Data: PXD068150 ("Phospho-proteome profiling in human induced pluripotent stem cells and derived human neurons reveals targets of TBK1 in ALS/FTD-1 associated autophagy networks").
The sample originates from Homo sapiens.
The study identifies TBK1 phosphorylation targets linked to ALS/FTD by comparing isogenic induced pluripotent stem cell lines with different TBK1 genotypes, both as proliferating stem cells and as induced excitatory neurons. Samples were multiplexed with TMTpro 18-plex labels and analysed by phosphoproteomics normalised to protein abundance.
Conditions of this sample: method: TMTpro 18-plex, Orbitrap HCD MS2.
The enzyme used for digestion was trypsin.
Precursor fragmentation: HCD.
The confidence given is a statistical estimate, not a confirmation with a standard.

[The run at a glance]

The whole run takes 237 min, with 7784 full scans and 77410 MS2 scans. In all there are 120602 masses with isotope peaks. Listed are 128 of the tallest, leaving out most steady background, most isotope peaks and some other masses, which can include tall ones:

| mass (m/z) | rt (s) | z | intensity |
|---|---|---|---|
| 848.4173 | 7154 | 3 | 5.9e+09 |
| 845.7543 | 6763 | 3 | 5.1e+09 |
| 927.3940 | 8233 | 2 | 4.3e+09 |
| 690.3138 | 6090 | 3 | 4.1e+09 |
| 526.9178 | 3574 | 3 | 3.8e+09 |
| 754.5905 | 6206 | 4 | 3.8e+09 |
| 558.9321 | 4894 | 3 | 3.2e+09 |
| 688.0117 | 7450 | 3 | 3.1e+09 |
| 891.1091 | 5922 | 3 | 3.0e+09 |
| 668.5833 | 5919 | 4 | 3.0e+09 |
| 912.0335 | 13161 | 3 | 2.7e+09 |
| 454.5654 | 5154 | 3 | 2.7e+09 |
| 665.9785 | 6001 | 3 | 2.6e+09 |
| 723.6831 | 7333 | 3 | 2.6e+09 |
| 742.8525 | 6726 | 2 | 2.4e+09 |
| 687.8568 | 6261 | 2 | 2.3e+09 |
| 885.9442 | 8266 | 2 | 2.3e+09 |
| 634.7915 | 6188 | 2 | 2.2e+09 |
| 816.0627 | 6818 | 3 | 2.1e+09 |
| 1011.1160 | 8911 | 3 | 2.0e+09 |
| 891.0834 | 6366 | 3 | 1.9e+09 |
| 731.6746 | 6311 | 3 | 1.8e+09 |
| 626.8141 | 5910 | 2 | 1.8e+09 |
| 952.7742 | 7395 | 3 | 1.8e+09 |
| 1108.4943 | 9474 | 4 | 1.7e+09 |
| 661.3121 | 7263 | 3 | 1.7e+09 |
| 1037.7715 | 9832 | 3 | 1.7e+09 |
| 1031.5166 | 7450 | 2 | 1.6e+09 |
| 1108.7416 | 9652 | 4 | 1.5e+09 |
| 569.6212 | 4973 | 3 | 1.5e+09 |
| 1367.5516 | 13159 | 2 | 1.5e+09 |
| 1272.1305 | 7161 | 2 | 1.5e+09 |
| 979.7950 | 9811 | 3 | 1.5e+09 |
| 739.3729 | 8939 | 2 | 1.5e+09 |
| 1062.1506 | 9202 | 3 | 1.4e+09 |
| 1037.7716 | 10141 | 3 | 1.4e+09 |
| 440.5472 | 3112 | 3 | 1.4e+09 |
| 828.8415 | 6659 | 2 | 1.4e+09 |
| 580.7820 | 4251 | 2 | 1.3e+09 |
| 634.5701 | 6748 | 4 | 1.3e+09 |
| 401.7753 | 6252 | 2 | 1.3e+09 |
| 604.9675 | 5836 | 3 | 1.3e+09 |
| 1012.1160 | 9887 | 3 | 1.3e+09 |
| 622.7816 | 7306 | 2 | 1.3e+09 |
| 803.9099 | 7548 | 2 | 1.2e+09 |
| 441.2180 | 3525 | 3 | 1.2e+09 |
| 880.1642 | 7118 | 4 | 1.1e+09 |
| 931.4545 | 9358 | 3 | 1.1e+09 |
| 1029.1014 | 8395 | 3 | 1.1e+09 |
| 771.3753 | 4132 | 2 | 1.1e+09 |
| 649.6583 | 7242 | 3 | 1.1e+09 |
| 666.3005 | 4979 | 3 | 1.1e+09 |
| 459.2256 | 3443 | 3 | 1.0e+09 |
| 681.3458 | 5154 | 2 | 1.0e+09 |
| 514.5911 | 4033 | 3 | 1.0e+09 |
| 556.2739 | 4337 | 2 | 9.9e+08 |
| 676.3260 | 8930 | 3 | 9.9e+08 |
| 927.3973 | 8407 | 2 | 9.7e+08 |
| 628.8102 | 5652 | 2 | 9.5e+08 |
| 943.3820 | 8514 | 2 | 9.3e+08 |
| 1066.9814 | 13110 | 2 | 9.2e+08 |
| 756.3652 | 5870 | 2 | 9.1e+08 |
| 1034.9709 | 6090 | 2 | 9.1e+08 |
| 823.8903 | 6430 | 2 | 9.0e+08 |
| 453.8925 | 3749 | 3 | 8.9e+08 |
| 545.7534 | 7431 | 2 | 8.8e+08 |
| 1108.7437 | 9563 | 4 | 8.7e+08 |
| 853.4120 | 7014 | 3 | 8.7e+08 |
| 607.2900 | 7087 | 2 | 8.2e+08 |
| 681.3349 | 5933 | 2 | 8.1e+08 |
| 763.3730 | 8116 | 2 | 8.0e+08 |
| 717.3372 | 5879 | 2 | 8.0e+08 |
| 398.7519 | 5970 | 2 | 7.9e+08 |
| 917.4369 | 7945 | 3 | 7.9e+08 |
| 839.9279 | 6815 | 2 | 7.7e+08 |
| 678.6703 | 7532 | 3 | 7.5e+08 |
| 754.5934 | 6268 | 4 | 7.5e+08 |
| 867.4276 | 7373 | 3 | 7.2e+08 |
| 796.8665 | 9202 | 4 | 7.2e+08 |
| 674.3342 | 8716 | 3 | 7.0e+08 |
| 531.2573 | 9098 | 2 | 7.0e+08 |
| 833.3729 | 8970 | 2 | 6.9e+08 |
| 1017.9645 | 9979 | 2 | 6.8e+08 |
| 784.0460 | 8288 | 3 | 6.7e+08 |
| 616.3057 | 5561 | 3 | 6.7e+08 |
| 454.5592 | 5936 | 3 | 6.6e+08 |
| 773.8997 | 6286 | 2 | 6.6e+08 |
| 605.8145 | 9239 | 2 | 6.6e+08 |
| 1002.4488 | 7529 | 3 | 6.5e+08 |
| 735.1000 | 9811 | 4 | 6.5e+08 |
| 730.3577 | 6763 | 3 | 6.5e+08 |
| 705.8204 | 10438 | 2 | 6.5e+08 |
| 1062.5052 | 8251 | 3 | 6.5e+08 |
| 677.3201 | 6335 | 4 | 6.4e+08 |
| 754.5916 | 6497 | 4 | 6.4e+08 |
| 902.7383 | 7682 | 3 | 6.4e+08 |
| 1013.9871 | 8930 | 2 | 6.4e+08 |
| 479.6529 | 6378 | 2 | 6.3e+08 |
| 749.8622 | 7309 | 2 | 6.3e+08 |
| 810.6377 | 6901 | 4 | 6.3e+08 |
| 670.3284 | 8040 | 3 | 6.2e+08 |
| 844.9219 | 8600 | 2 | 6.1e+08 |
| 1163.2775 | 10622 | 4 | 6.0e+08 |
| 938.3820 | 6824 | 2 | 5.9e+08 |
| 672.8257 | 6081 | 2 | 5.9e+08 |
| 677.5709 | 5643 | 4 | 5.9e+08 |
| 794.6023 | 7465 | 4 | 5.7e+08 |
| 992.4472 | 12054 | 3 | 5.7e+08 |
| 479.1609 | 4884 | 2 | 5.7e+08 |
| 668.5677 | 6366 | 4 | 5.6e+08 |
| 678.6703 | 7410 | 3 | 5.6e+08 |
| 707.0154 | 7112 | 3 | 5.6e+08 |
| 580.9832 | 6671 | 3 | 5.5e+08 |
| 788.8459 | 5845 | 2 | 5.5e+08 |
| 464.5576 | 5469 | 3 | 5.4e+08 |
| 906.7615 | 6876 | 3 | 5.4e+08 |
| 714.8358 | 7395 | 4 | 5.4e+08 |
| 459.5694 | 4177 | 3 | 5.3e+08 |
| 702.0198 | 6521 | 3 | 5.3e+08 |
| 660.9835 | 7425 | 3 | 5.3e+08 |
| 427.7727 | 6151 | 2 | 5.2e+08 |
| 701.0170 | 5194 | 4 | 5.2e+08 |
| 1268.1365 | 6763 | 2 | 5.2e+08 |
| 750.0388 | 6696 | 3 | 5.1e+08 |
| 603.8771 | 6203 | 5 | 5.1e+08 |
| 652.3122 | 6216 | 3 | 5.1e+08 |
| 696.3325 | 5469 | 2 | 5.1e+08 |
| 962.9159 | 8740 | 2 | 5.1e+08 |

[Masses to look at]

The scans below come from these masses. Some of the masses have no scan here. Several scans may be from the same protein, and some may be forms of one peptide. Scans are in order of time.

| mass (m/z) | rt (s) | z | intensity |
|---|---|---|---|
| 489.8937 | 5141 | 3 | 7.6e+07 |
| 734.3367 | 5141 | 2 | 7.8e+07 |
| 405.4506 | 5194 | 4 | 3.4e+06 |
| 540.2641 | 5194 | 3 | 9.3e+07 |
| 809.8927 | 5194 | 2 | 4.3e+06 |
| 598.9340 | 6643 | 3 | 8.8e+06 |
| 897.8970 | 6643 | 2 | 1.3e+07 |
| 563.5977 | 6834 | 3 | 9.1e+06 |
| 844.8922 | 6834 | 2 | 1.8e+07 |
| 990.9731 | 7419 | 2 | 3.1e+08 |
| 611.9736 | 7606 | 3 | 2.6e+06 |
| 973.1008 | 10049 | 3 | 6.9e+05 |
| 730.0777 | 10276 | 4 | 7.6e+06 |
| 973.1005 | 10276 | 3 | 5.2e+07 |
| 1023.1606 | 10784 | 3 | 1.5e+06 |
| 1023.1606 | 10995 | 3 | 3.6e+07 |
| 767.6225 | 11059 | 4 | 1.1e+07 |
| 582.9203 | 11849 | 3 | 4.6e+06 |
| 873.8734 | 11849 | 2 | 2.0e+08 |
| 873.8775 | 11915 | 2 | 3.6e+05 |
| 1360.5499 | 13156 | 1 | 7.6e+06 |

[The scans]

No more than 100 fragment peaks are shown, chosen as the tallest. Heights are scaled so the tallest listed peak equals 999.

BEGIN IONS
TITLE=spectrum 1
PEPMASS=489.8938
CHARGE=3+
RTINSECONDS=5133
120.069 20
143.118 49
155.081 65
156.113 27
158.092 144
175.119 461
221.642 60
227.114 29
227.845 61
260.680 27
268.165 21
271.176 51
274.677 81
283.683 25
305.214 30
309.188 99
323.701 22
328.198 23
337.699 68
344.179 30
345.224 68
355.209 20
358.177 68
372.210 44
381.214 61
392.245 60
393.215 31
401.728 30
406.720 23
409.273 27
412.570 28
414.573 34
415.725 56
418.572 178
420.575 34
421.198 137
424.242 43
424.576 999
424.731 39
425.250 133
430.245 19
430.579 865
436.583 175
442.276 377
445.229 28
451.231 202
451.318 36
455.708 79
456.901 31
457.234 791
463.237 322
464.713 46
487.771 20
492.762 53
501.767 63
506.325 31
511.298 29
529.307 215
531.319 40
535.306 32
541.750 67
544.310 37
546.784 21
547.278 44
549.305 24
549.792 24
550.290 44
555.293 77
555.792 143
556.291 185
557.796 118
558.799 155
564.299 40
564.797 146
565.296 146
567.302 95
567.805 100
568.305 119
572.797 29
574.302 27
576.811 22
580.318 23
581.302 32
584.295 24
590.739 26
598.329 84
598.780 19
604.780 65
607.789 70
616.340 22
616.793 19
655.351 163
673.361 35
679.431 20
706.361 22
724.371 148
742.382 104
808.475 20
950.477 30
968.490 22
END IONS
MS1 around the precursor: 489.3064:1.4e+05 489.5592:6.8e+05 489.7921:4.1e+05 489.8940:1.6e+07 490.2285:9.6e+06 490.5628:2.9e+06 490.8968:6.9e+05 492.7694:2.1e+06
Suggested sequence: [TMTpro]-SRS[Phospho]GS[Phospho]SPGLR
ID confidence: 90%
Other possibilities: [TMTpro]-SRS[Phospho]GSS[Phospho]PGLR, probability 5%
From: Serine/arginine repetitive matrix protein 2 (SRRM2, Q9UQ35)
Identified fragments, taking the likeliest candidate: y1 at 175.119 | y3 at 345.224 | y4 at 442.276 | y4²⁺ at 221.642 | y5 at 529.307 | b1 at 392.245 | b2²⁺ at 274.677 | b3²⁺ at 358.177 | b8²⁺ at 590.739 | y1-NH3 at 158.092 | y2-NH3 at 271.176 | y3-NH3 at 328.198 | y4-NH3 at 425.250 | y5-H2O at 511.298 | y6-H3PO4 at 598.329 | y7-H3PO4 at 655.351 | b2-NH3 at 531.319 | b3-H3PO4²⁺ at 309.188 | b4-H3PO4²⁺ at 337.699 | b5-H3PO4²⁺ at 421.198 | b6-H3PO4²⁺ at 464.713 | b8-H3PO4²⁺ at 541.750 | prec-H3PO4³⁺ at 457.234 | internal PGL at 268.165 | whole tag at 305.214

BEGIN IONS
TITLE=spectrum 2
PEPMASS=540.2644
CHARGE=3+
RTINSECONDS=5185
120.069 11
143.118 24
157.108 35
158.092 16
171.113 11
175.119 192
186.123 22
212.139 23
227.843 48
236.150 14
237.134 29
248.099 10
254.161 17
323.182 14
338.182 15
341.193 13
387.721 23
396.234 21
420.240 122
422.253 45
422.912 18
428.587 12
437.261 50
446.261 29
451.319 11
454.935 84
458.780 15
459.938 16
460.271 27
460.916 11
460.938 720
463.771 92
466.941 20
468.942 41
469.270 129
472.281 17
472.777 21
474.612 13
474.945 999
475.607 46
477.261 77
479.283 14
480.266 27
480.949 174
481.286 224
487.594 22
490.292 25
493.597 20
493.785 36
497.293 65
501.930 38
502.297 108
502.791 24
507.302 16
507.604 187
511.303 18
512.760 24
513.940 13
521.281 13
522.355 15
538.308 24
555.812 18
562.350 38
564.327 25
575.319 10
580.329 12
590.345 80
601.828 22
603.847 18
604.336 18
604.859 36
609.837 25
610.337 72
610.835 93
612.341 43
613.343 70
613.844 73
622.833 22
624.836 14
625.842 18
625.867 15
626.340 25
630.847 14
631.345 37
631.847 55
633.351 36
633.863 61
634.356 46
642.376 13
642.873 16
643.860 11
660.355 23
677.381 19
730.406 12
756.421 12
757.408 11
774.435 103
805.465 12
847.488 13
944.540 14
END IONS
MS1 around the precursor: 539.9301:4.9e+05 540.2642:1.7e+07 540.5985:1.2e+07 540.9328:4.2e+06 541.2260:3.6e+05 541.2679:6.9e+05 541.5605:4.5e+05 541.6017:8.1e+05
Suggested sequence: [TMTpro]-DGLPRT[Phospho]PS[Phospho]RR
ID confidence: 99%
Other possibilities: nothing close
From: Serine/arginine repetitive matrix protein 2 (SRRM2, Q9UQ35)
Identified fragments: y1 at 175.119 | b1 at 420.240 | b2 at 477.261 | b3 at 590.345 | b5²⁺ at 422.253 | b6²⁺ at 512.760 | y1-H2O at 157.108 | y1-NH3 at 158.092 | y4-H3PO4 at 497.293 | b6-H3PO4²⁺ at 463.771 | a3 at 562.350 | prec-H3PO4³⁺ at 507.604

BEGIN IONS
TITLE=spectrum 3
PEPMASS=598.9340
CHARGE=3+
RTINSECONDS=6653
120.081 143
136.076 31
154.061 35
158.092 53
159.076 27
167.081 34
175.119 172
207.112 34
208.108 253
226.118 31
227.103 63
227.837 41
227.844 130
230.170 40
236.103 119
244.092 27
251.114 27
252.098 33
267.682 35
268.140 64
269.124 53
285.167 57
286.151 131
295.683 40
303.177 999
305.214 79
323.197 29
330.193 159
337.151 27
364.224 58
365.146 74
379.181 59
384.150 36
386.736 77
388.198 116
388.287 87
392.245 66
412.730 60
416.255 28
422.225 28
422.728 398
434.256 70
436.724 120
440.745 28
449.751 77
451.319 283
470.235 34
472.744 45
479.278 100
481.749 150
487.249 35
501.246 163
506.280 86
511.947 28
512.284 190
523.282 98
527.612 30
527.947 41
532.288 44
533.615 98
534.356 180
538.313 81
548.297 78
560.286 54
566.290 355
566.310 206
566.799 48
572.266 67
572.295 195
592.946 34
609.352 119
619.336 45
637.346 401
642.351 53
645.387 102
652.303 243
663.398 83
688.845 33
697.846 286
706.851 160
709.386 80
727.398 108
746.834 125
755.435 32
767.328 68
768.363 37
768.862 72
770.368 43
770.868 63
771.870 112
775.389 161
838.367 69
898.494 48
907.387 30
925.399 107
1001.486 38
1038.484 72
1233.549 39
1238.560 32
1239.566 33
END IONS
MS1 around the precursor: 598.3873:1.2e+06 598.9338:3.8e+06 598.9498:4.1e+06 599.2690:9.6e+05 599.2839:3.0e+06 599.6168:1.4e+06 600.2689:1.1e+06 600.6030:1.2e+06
Suggested sequence: [TMTpro]-SSSAS[Phospho]S[Phospho]PEM[Oxidation]K[TMTpro]
ID confidence: 99%
Other possibilities: nothing close
From: Serine/arginine repetitive matrix protein 2 (SRRM2, Q9UQ35)
Identified fragments: y1 at 451.319 | y3 at 727.398 | y4²⁺ at 412.730 | b1 at 392.245 | b2 at 479.278 | b3 at 566.310 | b4 at 637.346 | y2-CH4SO at 534.356 | y3-CH4SO at 663.398 | y3-H2O at 709.386 | b3-H2O at 548.297 | b4-H2O at 619.336 | a3 at 538.313 | a4 at 609.352 | whole tag at 305.214

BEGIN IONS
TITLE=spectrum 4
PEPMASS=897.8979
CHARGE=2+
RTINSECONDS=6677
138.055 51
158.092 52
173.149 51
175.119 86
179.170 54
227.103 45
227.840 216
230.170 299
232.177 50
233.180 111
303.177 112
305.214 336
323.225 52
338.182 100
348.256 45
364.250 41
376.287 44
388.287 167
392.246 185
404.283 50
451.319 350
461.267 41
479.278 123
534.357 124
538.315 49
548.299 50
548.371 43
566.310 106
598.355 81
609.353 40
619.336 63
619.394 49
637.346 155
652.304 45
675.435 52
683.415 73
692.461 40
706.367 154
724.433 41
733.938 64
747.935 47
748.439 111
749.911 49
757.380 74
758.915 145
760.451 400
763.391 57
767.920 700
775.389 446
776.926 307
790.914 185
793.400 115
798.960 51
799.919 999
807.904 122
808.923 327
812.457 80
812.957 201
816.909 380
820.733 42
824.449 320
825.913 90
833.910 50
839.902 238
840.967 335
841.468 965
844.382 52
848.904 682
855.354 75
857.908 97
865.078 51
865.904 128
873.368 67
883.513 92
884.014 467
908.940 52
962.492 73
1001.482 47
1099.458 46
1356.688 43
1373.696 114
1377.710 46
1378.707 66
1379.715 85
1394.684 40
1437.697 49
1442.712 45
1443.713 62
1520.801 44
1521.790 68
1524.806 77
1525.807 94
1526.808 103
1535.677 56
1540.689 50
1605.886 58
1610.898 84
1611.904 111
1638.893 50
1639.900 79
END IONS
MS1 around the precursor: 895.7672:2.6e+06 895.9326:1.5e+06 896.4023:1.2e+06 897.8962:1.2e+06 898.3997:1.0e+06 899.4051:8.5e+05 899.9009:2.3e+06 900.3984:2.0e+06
Same neutral mass as scan 3, at another charge and at about the same time. Recurring here: that scan's b1, b2, b3, b4 and y1.
Suggested sequence: [TMTpro]-SSSAS[Phospho]S[Phospho]PEM[Oxidation]K[TMTpro]
ID confidence: 99%
Other possibilities: nothing close
From: Serine/arginine repetitive matrix protein 2 (SRRM2, Q9UQ35)
Identified fragments: y1 at 451.319 | y2 at 598.355 | y4 at 824.449 | b1 at 392.246 | b2 at 479.278 | b3 at 566.310 | b4 at 637.346 | y2-CH4SO at 534.357 | y4-CH4SO at 760.451 | b2-H2O at 461.267 | b3-H2O at 548.299 | b4-H2O at 619.336 | b5-H3PO4 at 706.367 | b6-H3PO4 at 873.368 | b8-H3PO4 at 1099.458 | a1 at 364.250 | a3 at 538.315 | a4 at 609.353 | prec-H3PO4²⁺ at 848.904 | whole tag at 305.214

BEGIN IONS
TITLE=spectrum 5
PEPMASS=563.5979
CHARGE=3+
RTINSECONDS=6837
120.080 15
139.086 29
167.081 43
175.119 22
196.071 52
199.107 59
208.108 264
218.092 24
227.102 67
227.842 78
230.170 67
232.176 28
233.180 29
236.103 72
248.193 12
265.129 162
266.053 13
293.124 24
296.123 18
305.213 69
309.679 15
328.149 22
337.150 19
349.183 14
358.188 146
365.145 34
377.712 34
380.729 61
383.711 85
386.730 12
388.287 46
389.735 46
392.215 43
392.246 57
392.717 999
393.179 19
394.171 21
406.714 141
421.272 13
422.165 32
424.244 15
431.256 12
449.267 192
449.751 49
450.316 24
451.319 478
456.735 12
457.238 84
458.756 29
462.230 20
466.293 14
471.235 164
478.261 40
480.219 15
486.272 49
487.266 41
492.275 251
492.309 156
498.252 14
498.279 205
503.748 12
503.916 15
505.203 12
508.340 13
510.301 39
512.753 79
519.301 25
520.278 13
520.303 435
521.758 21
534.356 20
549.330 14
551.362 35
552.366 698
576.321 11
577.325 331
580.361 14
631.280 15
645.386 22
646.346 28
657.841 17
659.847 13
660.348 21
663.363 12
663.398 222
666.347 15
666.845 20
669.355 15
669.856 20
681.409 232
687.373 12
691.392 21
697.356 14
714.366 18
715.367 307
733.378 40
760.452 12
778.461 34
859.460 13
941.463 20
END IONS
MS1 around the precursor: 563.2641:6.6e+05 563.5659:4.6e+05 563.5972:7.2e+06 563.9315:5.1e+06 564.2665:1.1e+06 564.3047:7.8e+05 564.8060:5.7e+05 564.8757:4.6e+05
Suggested sequence: [TMTpro]-SGAGS[Phospho]S[Phospho]PETK[TMTpro]
ID confidence: 99%
Other possibilities: nothing close
From: Serine/arginine repetitive matrix protein 2 (SRRM2, Q9UQ35)
Identified fragments: y1 at 451.319 | y2 at 552.366 | y3 at 681.409 | y4 at 778.461 | y4²⁺ at 389.735 | b1 at 392.246 | b2 at 449.267 | b3 at 520.303 | b4 at 577.325 | y2-H2O at 534.356 | y3-H2O at 663.398 | y4-H2O at 760.452 | y4-H2O²⁺ at 380.729 | y5-H3PO4²⁺ at 424.244 | b2-H2O at 431.256 | b5-H3PO4 at 646.346 | a2 at 421.272 | a3 at 492.309 | a4 at 549.330 | internal PET at 328.149 | whole tag at 305.213

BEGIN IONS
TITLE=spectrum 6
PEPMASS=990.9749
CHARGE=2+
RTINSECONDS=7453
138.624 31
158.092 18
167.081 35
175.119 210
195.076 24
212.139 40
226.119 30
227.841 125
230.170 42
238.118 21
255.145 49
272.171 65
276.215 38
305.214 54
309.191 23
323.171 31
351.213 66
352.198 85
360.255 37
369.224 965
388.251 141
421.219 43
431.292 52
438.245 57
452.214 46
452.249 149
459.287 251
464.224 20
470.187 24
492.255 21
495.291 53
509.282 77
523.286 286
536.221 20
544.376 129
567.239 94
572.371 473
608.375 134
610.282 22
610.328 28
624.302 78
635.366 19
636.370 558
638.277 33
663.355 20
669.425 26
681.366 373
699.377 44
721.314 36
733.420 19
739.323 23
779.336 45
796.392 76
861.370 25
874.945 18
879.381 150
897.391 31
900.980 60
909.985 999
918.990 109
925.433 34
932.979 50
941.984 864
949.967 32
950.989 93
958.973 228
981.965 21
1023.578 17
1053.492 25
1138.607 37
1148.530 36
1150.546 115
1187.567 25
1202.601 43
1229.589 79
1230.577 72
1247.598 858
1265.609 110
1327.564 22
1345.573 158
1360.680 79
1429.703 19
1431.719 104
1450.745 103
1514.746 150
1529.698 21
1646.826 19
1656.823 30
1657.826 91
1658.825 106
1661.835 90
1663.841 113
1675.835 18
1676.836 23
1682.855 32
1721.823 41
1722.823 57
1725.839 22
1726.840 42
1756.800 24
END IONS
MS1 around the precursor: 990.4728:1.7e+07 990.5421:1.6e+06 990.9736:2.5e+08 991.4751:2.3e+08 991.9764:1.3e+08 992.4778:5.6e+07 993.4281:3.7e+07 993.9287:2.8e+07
Suggested sequence: [TMTpro]-M[Oxidation]ALPPQEDATAS[Phospho]PPR
ID confidence: 99%
Other possibilities: nothing close
From: Serine/arginine repetitive matrix protein 2 (SRRM2, Q9UQ35)
Identified fragments: y1 at 175.119 | y2 at 272.171 | y3 at 369.224 | y4 at 536.221 | y7 at 779.336 | y12 at 1345.573 | y14 at 1529.698 | b1 at 452.249 | b2 at 523.286 | b3 at 636.370 | b4 at 733.420 | b8 at 1202.601 | y1-NH3 at 158.092 | y2-NH3 at 255.145 | y3-H2O at 351.213 | y3-NH3 at 352.198 | y4-H3PO4 at 438.245 | y5-H3PO4 at 509.282 | y6-H3PO4 at 610.328 | y7-H3PO4 at 681.366 | y8-H3PO4 at 796.392 | y9-H3PO4 at 925.433 | y10-H3PO4 at 1053.492 | y11-H3PO4 at 1150.546 | y12-H3PO4 at 1247.598 | y12-H2O at 1327.564 | y12-H3PO4²⁺ at 624.302 | y13-H3PO4 at 1360.680 | y13-NH3²⁺ at 721.314 | y14-H3PO4 at 1431.719 | b2-CH4SO at 459.287 | b3-CH4SO at 572.371 | b4-CH4SO at 669.425 | b7-CH4SO at 1023.578 | b8-CH4SO at 1138.607 | b12-H3PO4 at 1514.746 | a2 at 495.291 | a3 at 608.375 | prec-H3PO4²⁺ at 941.984 | prec-CH4SO²⁺ at 958.973 | prec-H2O²⁺ at 981.965 | internal PQ at 226.119 | internal PPQ at 323.171 | internal PPQE at 452.214 | internal PQED at 470.187 | internal PPQED at 567.239 | internal PPQEDA at 638.277 | whole tag at 305.214

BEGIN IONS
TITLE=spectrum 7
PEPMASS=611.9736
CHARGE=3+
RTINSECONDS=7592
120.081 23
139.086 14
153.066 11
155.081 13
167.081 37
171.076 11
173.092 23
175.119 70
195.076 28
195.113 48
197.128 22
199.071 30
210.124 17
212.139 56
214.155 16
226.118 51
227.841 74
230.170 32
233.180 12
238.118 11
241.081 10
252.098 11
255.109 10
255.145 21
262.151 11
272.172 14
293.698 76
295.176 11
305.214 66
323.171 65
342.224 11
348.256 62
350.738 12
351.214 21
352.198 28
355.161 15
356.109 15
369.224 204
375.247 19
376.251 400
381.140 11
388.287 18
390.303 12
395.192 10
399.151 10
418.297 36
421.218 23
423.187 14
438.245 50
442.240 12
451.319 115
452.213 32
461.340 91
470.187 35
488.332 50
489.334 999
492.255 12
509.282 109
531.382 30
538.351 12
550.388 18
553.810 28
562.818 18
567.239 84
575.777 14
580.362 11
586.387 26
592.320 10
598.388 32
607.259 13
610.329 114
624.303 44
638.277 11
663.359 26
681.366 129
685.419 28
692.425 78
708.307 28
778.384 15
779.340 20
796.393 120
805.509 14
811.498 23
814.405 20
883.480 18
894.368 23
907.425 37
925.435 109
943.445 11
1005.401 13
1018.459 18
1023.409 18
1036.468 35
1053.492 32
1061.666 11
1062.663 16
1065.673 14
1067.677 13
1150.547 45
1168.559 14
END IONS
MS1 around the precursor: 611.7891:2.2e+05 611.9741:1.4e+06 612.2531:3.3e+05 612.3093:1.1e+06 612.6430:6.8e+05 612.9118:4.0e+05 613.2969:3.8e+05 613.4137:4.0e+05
Relative to scan 6, this peptide measures about 147.04 Da lighter. Recurring here: that scan's y1, y2, y3 and y7. Shifted by that mass: scan 6's b2 to 376.251 (b1 here), b3 to 489.334 (b2 here), b4 to 586.387 (b3 here).
Suggested sequence: [TMTpro]-ALPPQEDATAS[Phospho]PPR
ID confidence: 99%
Other possibilities: nothing close
From: Serine/arginine repetitive matrix protein 2 (SRRM2, Q9UQ35)
Identified fragments: y1 at 175.119 | y2 at 272.172 | y3 at 369.224 | y5 at 607.259 | y6 at 708.307 | y7 at 779.340 | y8 at 894.368 | y9 at 1023.409 | b1 at 376.251 | b2 at 489.334 | b3 at 586.387 | b5 at 811.498 | y2-NH3 at 255.145 | y3-H2O at 351.214 | y3-NH3 at 352.198 | y4-H3PO4 at 438.245 | y5-H3PO4 at 509.282 | y6-H3PO4 at 610.329 | y7-H3PO4 at 681.366 | y8-H3PO4 at 796.393 | y9-H3PO4 at 925.435 | y9-H2O at 1005.401 | y10-H3PO4 at 1053.492 | y10-H2O²⁺ at 567.239 | y11-H3PO4 at 1150.547 | y11-H3PO4²⁺ at 575.777 | y12-H3PO4²⁺ at 624.303 | a1 at 348.256 | a2 at 461.340 | internal AT-H2O at 155.081 | internal AT at 173.092 | internal PP at 195.113 | internal PQ at 226.118 | internal PPQ at 323.171 | internal PQE at 355.161 | internal PPQE at 452.213 | internal PQED at 470.187 | internal PPQEDA at 638.277 | whole tag at 305.214

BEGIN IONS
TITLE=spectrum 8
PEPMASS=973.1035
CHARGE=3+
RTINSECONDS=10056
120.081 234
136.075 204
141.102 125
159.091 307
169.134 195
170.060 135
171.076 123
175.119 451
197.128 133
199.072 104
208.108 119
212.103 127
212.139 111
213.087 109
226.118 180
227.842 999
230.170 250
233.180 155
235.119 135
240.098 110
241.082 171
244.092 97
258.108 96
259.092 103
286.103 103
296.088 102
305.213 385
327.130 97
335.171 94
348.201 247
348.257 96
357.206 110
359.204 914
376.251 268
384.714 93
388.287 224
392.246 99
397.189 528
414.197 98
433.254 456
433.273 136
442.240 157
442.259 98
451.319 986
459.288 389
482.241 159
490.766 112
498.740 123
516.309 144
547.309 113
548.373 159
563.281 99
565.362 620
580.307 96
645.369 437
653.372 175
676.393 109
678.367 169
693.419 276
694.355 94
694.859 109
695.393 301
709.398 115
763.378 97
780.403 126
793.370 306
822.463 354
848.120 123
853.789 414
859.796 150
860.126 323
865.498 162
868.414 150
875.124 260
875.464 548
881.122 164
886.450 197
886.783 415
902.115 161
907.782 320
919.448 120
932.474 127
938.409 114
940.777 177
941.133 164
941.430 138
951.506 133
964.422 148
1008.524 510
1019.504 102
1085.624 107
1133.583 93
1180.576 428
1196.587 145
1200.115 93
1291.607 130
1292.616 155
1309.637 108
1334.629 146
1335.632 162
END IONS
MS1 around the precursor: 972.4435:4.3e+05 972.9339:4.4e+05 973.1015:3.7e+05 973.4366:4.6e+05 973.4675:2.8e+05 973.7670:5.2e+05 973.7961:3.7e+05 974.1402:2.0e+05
Suggested sequence: [TMTpro]-AGM[Oxidation]SSNQSIS[Phospho]S[Phospho]PVLDAVPRT[Phospho]PSR
ID confidence: 35%
Other possibilities: [TMTpro]-AGM[Oxidation]SSNQS[Phospho]ISS[Phospho]PVLDAVPRT[Phospho]PSR, probability 35%; [TMTpro]-AGM[Oxidation]SSNQS[Phospho]IS[Phospho]SPVLDAVPRT[Phospho]PSR, probability 5%; [TMTpro]-AGM[Oxidation]S[Phospho]SNQSISS[Phospho]PVLDAVPRT[Phospho]PSR, probability 5%; anything else, probability 20%
From: Serine/arginine repetitive matrix protein 2 (SRRM2, Q9UQ35)
Identified fragments, taking the likeliest candidate: y1 at 175.119 | y3 at 359.204 | y6 at 793.370 | y6²⁺ at 397.189 | y8²⁺ at 482.241 | y12²⁺ at 694.355 | b1 at 376.251 | b2 at 433.273 | b3 at 580.307 | b6 at 868.414 | b9 at 1196.587 | y4-H3PO4 at 442.240 | y6-H3PO4 at 695.393 | y6-H3PO4²⁺ at 348.201 | y8-H3PO4 at 865.498 | y8-H3PO4²⁺ at 433.254 | y9-H3PO4²⁺ at 490.766 | y10-H3PO4²⁺ at 547.309 | y12-H3PO4²⁺ at 645.369 | b3-CH4SO at 516.309 | b7-CH4SO at 932.474 | b8-CH4SO at 1019.504 | a1 at 348.257 | whole tag at 305.213 | y12²⁺ isotope at 694.859

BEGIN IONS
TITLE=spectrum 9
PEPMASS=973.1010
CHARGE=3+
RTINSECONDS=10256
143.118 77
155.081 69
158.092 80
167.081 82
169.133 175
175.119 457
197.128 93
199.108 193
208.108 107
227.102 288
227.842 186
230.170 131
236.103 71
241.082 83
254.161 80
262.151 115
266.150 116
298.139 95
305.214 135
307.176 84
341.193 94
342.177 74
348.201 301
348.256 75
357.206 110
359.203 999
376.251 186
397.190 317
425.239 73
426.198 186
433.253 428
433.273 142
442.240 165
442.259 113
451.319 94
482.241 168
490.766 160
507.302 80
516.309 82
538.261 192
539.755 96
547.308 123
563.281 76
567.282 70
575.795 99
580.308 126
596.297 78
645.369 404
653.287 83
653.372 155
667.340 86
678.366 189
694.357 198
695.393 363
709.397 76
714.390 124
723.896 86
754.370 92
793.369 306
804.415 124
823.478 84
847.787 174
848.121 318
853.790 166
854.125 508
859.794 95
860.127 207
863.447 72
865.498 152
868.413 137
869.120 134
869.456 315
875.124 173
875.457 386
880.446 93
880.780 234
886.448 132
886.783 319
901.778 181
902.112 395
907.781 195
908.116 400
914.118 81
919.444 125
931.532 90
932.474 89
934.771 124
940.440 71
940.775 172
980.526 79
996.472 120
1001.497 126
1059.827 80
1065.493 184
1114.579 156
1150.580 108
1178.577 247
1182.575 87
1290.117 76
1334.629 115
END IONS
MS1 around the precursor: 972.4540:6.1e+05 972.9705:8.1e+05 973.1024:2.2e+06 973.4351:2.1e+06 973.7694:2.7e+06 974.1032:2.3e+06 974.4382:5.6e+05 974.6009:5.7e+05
Suggested sequence: [TMTpro]-AGM[Oxidation]SSNQS[Phospho]ISS[Phospho]PVLDAVPRT[Phospho]PSR
ID confidence: 50%
Other possibilities: [TMTpro]-AGM[Oxidation]SSNQSIS[Phospho]S[Phospho]PVLDAVPRT[Phospho]PSR, probability 45%
From: Serine/arginine repetitive matrix protein 2 (SRRM2, Q9UQ35)
Identified fragments, taking the likeliest candidate: y1 at 175.119 | y2 at 262.151 | y3 at 359.203 | y6 at 793.369 | y6²⁺ at 397.190 | y8²⁺ at 482.241 | y9²⁺ at 539.755 | y10²⁺ at 596.297 | y12²⁺ at 694.357 | b1 at 376.251 | b2 at 433.273 | b3 at 580.308 | b4 at 667.340 | b5 at 754.370 | b6 at 868.413 | b7 at 996.472 | y1-NH3 at 158.092 | y3-H2O at 341.193 | y3-NH3 at 342.177 | y4-H3PO4 at 442.240 | y6-H3PO4 at 695.393 | y6-H3PO4²⁺ at 348.201 | y8-H3PO4 at 865.498 | y8-H3PO4²⁺ at 433.253 | y9-H3PO4 at 980.526 | y9-H3PO4²⁺ at 490.766 | y10-H3PO4²⁺ at 547.308 | y12-H3PO4²⁺ at 645.369 | b3-CH4SO at 516.309 | b6-CH4SO at 804.415 | b7-CH4SO at 932.474 | b8-H3PO4 at 1065.493 | b9-H3PO4 at 1178.577 | a1 at 348.256 | prec-H3PO4³⁺ at 940.440 | internal PVLD at 425.239 | whole tag at 305.214 | prec-H3PO4³⁺ isotope at 940.775

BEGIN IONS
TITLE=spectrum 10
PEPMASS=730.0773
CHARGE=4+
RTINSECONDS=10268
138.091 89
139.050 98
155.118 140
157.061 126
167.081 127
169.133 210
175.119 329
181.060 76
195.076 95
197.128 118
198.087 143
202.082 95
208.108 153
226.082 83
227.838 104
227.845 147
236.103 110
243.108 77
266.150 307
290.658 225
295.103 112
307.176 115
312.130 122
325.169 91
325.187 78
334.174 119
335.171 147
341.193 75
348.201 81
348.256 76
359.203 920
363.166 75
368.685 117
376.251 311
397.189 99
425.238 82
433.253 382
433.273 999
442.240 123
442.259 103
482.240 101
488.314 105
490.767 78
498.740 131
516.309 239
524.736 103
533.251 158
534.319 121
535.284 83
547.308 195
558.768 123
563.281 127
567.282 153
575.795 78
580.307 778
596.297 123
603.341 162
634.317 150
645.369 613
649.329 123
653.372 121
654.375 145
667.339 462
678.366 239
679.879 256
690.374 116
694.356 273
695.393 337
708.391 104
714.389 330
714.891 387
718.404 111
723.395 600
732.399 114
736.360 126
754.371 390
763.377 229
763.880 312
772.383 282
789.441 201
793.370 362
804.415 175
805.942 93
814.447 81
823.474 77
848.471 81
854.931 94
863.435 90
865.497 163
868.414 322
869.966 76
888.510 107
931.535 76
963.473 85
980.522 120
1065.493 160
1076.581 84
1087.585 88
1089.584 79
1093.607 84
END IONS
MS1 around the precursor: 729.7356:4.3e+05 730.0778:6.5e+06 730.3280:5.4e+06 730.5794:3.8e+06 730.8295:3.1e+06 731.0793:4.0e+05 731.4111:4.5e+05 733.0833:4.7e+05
Suggested sequence: [TMTpro]-AGM[Oxidation]SSNQS[Phospho]ISS[Phospho]PVLDAVPRT[Phospho]PSR
ID confidence: 85%
Other possibilities: [TMTpro]-AGM[Oxidation]SSNQS[Phospho]IS[Phospho]SPVLDAVPRT[Phospho]PSR, probability 10%
From: Serine/arginine repetitive matrix protein 2 (SRRM2, Q9UQ35)
Identified fragments, taking the likeliest candidate: y1 at 175.119 | y3 at 359.203 | y6 at 793.370 | y6²⁺ at 397.189 | y8 at 963.473 | y8²⁺ at 482.240 | y10²⁺ at 596.297 | y12²⁺ at 694.356 | b1 at 376.251 | b2 at 433.273 | b3 at 580.307 | b4 at 667.339 | b5 at 754.371 | b6 at 868.414 | y3-H2O at 341.193 | y4-H3PO4 at 442.240 | y6-H3PO4 at 695.393 | y6-H3PO4²⁺ at 348.201 | y8-H3PO4 at 865.497 | y8-H3PO4²⁺ at 433.253 | y9-H3PO4 at 980.522 | y9-H3PO4²⁺ at 490.767 | y10-H3PO4 at 1093.607 | y10-H3PO4²⁺ at 547.308 | y12-H3PO4²⁺ at 645.369 | y14-H3PO4²⁺ at 772.383 | b3-CH4SO at 516.309 | b4-CH4SO at 603.341 | b4-H2O at 649.329 | b5-CH4SO at 690.374 | b5-H2O at 736.360 | b6-CH4SO at 804.415 | b8-H3PO4 at 1065.493 | a1 at 348.256 | internal PV-CO at 169.133 | internal PV at 197.128 | internal SN at 202.082 | internal NQ at 243.108 | internal PVLD at 425.238

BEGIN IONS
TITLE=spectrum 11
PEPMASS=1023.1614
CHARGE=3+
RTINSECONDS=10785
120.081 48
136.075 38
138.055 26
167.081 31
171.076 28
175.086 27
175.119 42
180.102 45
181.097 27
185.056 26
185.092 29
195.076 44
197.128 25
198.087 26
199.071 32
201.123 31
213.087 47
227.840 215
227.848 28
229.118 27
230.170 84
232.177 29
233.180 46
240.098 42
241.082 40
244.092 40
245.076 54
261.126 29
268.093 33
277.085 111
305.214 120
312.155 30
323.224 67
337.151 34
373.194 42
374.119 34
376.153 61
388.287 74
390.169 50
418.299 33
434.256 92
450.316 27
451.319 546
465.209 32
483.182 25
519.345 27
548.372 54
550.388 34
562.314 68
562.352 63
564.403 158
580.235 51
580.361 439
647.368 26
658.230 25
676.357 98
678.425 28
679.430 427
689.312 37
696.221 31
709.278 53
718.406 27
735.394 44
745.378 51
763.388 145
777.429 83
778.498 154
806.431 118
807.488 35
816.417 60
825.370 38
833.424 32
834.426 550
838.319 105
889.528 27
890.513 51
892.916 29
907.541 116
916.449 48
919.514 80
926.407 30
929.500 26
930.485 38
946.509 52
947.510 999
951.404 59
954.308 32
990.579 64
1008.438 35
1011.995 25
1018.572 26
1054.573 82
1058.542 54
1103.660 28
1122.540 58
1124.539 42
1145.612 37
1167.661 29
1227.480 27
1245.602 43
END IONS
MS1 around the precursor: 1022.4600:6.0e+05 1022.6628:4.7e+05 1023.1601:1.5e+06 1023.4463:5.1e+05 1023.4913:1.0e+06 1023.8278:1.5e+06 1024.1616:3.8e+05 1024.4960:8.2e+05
Suggested sequence: [TMTpro]-EQNSALPTS[Phospho]SQDEELM[Oxidation]EVVEK[TMTpro]
ID confidence: 50%
Other possibilities: [TMTpro]-EQNSALPTSS[Phospho]QDEELM[Oxidation]EVVEK[TMTpro], probability 45%
From: Serine/arginine repetitive matrix protein 2 (SRRM2, Q9UQ35)
Identified fragments, taking the likeliest candidate: y1 at 451.319 | y2 at 580.361 | y3 at 679.430 | y4 at 778.498 | y5 at 907.541 | y6 at 1054.573 | y7 at 1167.661 | b1 at 434.256 | b2 at 562.314 | b3 at 676.357 | b4 at 763.388 | b5 at 834.426 | b6 at 947.510 | b8 at 1145.612 | y2-H2O at 562.352 | y5-H2O at 889.528 | y5-NH3 at 890.513 | y6-CH4SO at 990.579 | y7-CH4SO at 1103.660 | y15-H3PO4²⁺ at 1011.995 | b4-H2O at 745.378 | b5-H2O at 816.417 | b6-H2O at 929.500 | b6-NH3 at 930.485 | a4 at 735.394 | a5 at 806.431 | a6 at 919.514 | internal EV-CO at 201.123 | internal EV at 229.118 | internal QD at 244.092 | internal DE at 245.076 | internal LM[Oxidation] at 261.126 | internal M[Oxidation]E at 277.085 | internal DEE at 374.119 | internal M[Oxidation]EV at 376.153 | internal ELM[Oxidation] at 390.169 | internal PTS[Phospho]SQD at 696.221 | whole tag at 305.214

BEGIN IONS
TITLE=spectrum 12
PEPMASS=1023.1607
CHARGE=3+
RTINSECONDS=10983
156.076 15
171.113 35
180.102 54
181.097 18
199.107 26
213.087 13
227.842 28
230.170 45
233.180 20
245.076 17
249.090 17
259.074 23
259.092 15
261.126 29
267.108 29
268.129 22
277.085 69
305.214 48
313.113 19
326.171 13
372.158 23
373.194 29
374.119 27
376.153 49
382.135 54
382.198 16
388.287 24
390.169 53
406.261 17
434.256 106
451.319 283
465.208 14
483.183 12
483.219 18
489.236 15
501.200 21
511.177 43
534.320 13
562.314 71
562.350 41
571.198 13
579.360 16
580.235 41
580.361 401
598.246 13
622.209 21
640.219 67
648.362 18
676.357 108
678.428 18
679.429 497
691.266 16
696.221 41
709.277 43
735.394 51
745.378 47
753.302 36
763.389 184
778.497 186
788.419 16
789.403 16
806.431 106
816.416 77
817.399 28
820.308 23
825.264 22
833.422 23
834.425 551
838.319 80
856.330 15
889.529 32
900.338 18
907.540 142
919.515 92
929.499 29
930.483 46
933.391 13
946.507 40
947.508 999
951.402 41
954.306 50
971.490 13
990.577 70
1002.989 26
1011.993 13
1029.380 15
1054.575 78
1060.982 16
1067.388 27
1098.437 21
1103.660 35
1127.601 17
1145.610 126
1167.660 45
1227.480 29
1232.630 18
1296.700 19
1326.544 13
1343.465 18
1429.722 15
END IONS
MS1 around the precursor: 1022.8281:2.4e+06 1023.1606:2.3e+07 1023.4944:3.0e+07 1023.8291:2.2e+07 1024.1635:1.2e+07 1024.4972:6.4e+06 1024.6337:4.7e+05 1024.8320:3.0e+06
Suggested sequence: [TMTpro]-EQNSALPTSS[Phospho]QDEELM[Oxidation]EVVEK[TMTpro]
ID confidence: 85%
Other possibilities: [TMTpro]-EQNSALPTS[Phospho]SQDEELM[Oxidation]EVVEK[TMTpro], probability 10%
From: Serine/arginine repetitive matrix protein 2 (SRRM2, Q9UQ35)
Identified fragments, taking the likeliest candidate: y1 at 451.319 | y2 at 580.361 | y3 at 679.429 | y4 at 778.497 | y5 at 907.540 | y6 at 1054.575 | y7 at 1167.660 | y8 at 1296.700 | y15²⁺ at 1060.982 | b1 at 434.256 | b2 at 562.314 | b3 at 676.357 | b4 at 763.389 | b5 at 834.425 | b6 at 947.508 | b8 at 1145.610 | y2-H2O at 562.350 | y5-H2O at 889.529 | y6-CH4SO at 990.577 | y7-CH4SO at 1103.660 | y15-H3PO4²⁺ at 1011.993 | b4-H2O at 745.378 | b5-H2O at 816.416 | b5-NH3 at 817.399 | b6-H2O at 929.499 | b6-NH3 at 930.483 | b8-H2O at 1127.601 | b11-H3PO4 at 1429.722 | a1 at 406.261 | a2 at 534.320 | a3 at 648.362 | a4 at 735.394 | a5 at 806.431 | a6 at 919.515 | internal PT-CO at 171.113 | internal PT-H2O at 181.097 | internal PT at 199.107 | internal DE at 245.076 | internal M[Oxidation]E-CO at 249.090 | internal M[Oxidation]E-H2O at 259.074 | internal EE at 259.092 | internal LM[Oxidation] at 261.126 | internal M[Oxidation]E at 277.085 | internal ELM[Oxidation]-H2O at 372.158 | internal DEE at 374.119 | internal M[Oxidation]EV at 376.153 | internal ELM[Oxidation] at 390.169 | internal LM[Oxidation]EV at 489.236 | internal PTSS[Phospho]QD at 696.221 | whole tag at 305.214

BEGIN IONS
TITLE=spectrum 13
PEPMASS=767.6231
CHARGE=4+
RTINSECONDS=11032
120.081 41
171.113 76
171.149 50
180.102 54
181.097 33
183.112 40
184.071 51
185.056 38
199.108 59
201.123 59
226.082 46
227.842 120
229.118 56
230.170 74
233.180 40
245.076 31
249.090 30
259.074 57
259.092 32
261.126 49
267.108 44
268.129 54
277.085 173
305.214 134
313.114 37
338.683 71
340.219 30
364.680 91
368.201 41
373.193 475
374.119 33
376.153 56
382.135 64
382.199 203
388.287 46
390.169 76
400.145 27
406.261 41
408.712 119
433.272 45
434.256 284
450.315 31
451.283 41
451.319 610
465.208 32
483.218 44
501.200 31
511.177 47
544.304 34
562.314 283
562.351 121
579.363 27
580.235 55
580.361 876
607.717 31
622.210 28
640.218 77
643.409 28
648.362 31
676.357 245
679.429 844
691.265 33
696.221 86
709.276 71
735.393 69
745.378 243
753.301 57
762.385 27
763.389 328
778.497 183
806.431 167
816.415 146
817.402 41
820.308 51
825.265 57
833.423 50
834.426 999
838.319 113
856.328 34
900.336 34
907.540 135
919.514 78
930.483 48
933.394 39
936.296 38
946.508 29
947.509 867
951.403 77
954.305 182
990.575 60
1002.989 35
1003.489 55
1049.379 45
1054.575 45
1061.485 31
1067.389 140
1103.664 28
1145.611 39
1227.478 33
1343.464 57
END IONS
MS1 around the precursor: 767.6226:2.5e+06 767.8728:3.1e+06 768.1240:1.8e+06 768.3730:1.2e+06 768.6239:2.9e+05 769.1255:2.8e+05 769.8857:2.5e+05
Same neutral mass as scan 12, in a different charge state. A modification may sit on another residue here, which would move the fragments between the two sites. Recurring here: scan 12's b6, b8, y1, y2, y3, y4, y5 and y6.
Suggested sequence: [TMTpro]-EQNSALPTS[Phospho]SQDEELM[Oxidation]EVVEK[TMTpro]
ID confidence: 50%
Other possibilities: [TMTpro]-EQNSALPTSS[Phospho]QDEELM[Oxidation]EVVEK[TMTpro], probability 45%
From: Serine/arginine repetitive matrix protein 2 (SRRM2, Q9UQ35)
Identified fragments, taking the likeliest candidate: y1 at 451.319 | y2 at 580.361 | y3 at 679.429 | y3²⁺ at 340.219 | y4 at 778.497 | y5 at 907.540 | y6 at 1054.575 | b1 at 434.256 | b2 at 562.314 | b3 at 676.357 | b4 at 763.389 | b5 at 834.426 | b6 at 947.509 | b8 at 1145.611 | y2-H2O at 562.351 | y6-CH4SO at 990.575 | y7-CH4SO at 1103.664 | b2-H2O at 544.304 | b4-H2O at 745.378 | b5-H2O at 816.415 | b5-NH3 at 817.402 | b6-NH3 at 930.483 | a1 at 406.261 | a3 at 648.362 | a4 at 735.393 | a5 at 806.431 | a6 at 919.514 | internal PT-CO at 171.113 | internal PT-H2O at 181.097 | internal PT at 199.108 | internal EV-CO at 201.123 | internal EV at 229.118 | internal DE at 245.076 | internal M[Oxidation]E-CO at 249.090 | internal M[Oxidation]E-H2O at 259.074 | internal EE at 259.092 | internal LM[Oxidation] at 261.126 | internal M[Oxidation]E at 277.085 | internal DEE at 374.119 | internal M[Oxidation]EV at 376.153 | internal ELM[Oxidation] at 390.169 | internal PTS[Phospho]SQD at 696.221 | whole tag at 305.214

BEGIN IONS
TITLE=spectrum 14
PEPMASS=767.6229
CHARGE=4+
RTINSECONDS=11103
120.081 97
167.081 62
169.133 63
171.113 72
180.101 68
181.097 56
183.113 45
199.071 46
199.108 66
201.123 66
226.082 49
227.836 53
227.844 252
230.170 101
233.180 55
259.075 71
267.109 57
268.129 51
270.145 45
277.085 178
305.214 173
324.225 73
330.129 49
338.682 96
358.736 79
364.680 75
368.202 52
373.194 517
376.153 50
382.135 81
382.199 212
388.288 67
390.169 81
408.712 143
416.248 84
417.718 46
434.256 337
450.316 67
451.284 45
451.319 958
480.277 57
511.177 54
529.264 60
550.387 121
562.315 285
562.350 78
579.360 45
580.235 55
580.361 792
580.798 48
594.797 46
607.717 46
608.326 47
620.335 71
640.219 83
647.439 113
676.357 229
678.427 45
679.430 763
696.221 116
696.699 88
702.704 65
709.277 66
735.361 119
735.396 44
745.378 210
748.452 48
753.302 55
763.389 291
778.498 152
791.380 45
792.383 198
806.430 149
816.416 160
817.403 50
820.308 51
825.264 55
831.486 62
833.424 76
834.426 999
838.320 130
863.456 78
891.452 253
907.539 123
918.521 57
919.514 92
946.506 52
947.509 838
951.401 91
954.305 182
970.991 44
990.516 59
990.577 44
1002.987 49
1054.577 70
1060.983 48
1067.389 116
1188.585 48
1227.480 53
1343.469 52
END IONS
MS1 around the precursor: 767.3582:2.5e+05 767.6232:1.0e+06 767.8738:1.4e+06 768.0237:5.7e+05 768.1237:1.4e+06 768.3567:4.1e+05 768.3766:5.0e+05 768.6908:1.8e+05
Suggested sequence: [TMTpro]-EQNSALPTS[Phospho]SQDEELM[Oxidation]EVVEK[TMTpro]
ID confidence: 40%
Other possibilities: [TMTpro]-EQNSALPTSS[Phospho]QDEELM[Oxidation]EVVEK[TMTpro], probability 40%; [TMTpro]-EQNSALPT[Phospho]SSQDEELM[Oxidation]EVVEK[TMTpro], probability 15%
From: Serine/arginine repetitive matrix protein 2 (SRRM2, Q9UQ35)
Identified fragments, taking the likeliest candidate: y1 at 451.319 | y2 at 580.361 | y3 at 679.430 | y4 at 778.498 | y5 at 907.539 | y6 at 1054.577 | y15²⁺ at 1060.983 | b1 at 434.256 | b2 at 562.315 | b3 at 676.357 | b4 at 763.389 | b5 at 834.426 | b6 at 947.509 | y2-H2O at 562.350 | y6-CH4SO at 990.577 | b4-H2O at 745.378 | b5-H2O at 816.416 | b5-NH3 at 817.403 | a4 at 735.396 | a5 at 806.430 | a6 at 919.514 | internal PT-CO at 171.113 | internal PT-H2O at 181.097 | internal PT at 199.108 | internal M[Oxidation]E-H2O at 259.075 | internal M[Oxidation]E at 277.085 | internal M[Oxidation]EV at 376.153 | internal ELM[Oxidation] at 390.169 | internal PTS[Phospho]SQD at 696.221 | whole tag at 305.214

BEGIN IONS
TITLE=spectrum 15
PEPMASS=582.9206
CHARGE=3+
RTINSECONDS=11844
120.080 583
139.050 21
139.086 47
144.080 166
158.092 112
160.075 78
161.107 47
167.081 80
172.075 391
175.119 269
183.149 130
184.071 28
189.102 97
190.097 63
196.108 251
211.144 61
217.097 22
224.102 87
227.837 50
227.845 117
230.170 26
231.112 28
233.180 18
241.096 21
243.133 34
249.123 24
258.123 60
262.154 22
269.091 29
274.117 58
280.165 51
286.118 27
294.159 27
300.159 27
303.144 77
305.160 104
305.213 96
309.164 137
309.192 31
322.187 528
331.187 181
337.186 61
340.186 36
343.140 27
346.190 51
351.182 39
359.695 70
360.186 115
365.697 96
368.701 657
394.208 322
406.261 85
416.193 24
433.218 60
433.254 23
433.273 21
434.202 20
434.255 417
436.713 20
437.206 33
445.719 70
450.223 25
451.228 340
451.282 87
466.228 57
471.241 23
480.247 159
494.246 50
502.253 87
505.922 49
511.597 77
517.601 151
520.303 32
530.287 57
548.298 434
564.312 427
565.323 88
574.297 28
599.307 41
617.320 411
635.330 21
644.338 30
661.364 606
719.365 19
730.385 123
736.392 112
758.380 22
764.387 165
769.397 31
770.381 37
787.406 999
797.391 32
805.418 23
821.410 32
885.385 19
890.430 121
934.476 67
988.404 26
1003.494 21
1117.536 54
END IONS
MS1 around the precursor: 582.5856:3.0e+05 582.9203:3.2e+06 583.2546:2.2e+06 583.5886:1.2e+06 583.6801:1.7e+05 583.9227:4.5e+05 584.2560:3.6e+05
Suggested sequence: [TMTpro]-ENS[Phospho]FGS[Phospho]PLEFR
ID confidence: 99%
Other possibilities: nothing close
From: Serine/arginine repetitive matrix protein 2 (SRRM2, Q9UQ35)
Identified fragments: y1 at 175.119 | y2 at 322.187 | y3 at 451.228 | y4 at 564.312 | y5 at 661.364 | y5²⁺ at 331.187 | y7 at 885.385 | b1 at 434.255 | b2 at 548.298 | y1-NH3 at 158.092 | y2-NH3 at 305.160 | y3-H2O at 433.218 | y3-NH3 at 434.202 | y5-NH3 at 644.338 | y6-H3PO4 at 730.385 | y6-H3PO4²⁺ at 365.697 | y7-H3PO4 at 787.406 | y7-H3PO4²⁺ at 394.208 | y8-H3PO4 at 934.476 | b2-H2O at 530.287 | b3-H3PO4 at 617.320 | b4-H3PO4 at 764.387 | b5-H3PO4 at 821.410 | b6-H3PO4 at 988.404 | a1 at 406.261 | a2 at 520.303 | internal PL-CO at 183.149 | internal PL at 211.144 | internal LE at 243.133 | internal PLE at 340.186 | Imm-F at 120.080 | whole tag at 305.213

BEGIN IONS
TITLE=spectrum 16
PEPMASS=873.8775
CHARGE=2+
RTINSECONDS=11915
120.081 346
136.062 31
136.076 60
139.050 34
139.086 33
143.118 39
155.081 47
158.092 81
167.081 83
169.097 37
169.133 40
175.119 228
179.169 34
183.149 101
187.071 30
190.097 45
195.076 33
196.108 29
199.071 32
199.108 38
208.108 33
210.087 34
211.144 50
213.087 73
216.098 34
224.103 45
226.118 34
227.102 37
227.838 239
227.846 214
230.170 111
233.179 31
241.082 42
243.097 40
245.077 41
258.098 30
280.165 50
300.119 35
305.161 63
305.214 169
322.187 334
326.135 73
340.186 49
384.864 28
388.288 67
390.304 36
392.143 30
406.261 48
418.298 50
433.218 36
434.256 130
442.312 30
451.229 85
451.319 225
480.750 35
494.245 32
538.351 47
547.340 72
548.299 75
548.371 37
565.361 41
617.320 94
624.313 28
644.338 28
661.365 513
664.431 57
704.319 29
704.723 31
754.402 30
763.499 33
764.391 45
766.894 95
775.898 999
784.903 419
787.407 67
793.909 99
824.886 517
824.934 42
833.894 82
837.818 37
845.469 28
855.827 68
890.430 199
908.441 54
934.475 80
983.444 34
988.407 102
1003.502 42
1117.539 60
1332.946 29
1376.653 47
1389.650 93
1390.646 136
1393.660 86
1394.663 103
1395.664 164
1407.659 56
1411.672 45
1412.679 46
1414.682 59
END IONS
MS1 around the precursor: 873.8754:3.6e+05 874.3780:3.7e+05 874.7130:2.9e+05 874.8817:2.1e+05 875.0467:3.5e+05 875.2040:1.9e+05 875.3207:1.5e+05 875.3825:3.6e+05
The same neutral mass as scan 15, in a different charge state. Shared peaks include that scan's b1, b2, y1, y2, y3 and y5.
Suggested sequence: [TMTpro]-ENS[Phospho]FGS[Phospho]PLEFR
ID confidence: 99%
Other possibilities: nothing close
From: Serine/arginine repetitive matrix protein 2 (SRRM2, Q9UQ35)
Identified fragments: y1 at 175.119 | y2 at 322.187 | y3 at 451.229 | y5 at 661.365 | b1 at 434.256 | b2 at 548.299 | y1-NH3 at 158.092 | y2-NH3 at 305.161 | y3-H2O at 433.218 | y5-NH3 at 644.338 | y7-H3PO4 at 787.407 | y8-H3PO4 at 934.475 | b3-H3PO4 at 617.320 | b4-H3PO4 at 764.391 | b6-H3PO4 at 988.407 | a1 at 406.261 | prec-H3PO4²⁺ at 824.886 | internal PLE at 340.186 | Imm-F at 120.081 | whole tag at 305.214

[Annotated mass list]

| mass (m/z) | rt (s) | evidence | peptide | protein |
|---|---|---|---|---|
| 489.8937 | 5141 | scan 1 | [TMTpro]-SRS[Phospho]GS[Phospho]SPGLR (site uncertain) | SRRM2 |
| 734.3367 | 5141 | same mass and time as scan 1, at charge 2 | [TMTpro]-SRS[Phospho]GS[Phospho]SPGLR (site uncertain) | SRRM2 |
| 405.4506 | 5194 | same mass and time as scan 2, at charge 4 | [TMTpro]-DGLPRT[Phospho]PS[Phospho]RR | SRRM2 |
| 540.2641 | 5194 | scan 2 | [TMTpro]-DGLPRT[Phospho]PS[Phospho]RR | SRRM2 |
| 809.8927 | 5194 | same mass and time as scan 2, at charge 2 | [TMTpro]-DGLPRT[Phospho]PS[Phospho]RR | SRRM2 |
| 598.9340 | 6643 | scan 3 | [TMTpro]-SSSAS[Phospho]S[Phospho]PEM[Oxidation]K[TMTpro] | SRRM2 |
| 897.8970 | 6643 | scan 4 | [TMTpro]-SSSAS[Phospho]S[Phospho]PEM[Oxidation]K[TMTpro] | SRRM2 |
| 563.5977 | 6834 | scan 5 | [TMTpro]-SGAGS[Phospho]S[Phospho]PETK[TMTpro] | SRRM2 |
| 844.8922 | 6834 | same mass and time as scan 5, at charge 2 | [TMTpro]-SGAGS[Phospho]S[Phospho]PETK[TMTpro] | SRRM2 |
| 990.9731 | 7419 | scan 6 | [TMTpro]-M[Oxidation]ALPPQEDATAS[Phospho]PPR | SRRM2 |
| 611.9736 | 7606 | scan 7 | [TMTpro]-ALPPQEDATAS[Phospho]PPR | SRRM2 |
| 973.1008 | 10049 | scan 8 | [TMTpro]-AGM[Oxidation]SSNQSIS[Phospho]S[Phospho]PVLDAVPRT[Phospho]PSR (site uncertain) | SRRM2 |
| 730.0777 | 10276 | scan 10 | [TMTpro]-AGM[Oxidation]SSNQS[Phospho]ISS[Phospho]PVLDAVPRT[Phospho]PSR (site uncertain) | SRRM2 |
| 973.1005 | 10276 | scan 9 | [TMTpro]-AGM[Oxidation]SSNQS[Phospho]ISS[Phospho]PVLDAVPRT[Phospho]PSR (site uncertain) | SRRM2 |
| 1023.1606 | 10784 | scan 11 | [TMTpro]-EQNSALPTS[Phospho]SQDEELM[Oxidation]EVVEK[TMTpro] (site uncertain) | SRRM2 |
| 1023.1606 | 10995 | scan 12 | [TMTpro]-EQNSALPTSS[Phospho]QDEELM[Oxidation]EVVEK[TMTpro] (site uncertain) | SRRM2 |
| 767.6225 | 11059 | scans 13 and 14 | [TMTpro]-EQNSALPTS[Phospho]SQDEELM[Oxidation]EVVEK[TMTpro] (site uncertain) | SRRM2 |
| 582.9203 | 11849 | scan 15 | [TMTpro]-ENS[Phospho]FGS[Phospho]PLEFR | SRRM2 |
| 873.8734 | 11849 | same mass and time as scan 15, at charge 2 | [TMTpro]-ENS[Phospho]FGS[Phospho]PLEFR | SRRM2 |
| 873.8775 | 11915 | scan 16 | [TMTpro]-ENS[Phospho]FGS[Phospho]PLEFR | SRRM2 |
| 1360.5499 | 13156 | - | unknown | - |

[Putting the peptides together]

- Scans 1, 2, 3, 4, 5, 6, 7, 8, 9, 10, 11, 12, 13, 14, 15 and 16: 9 peptides of Serine/arginine repetitive matrix protein 2 (SRRM2, Q9UQ35). These scans cover residues 1168-1182, 1214-1244, 1324-1334, 1394-1416 and 1419-1448 of its 2752 residues.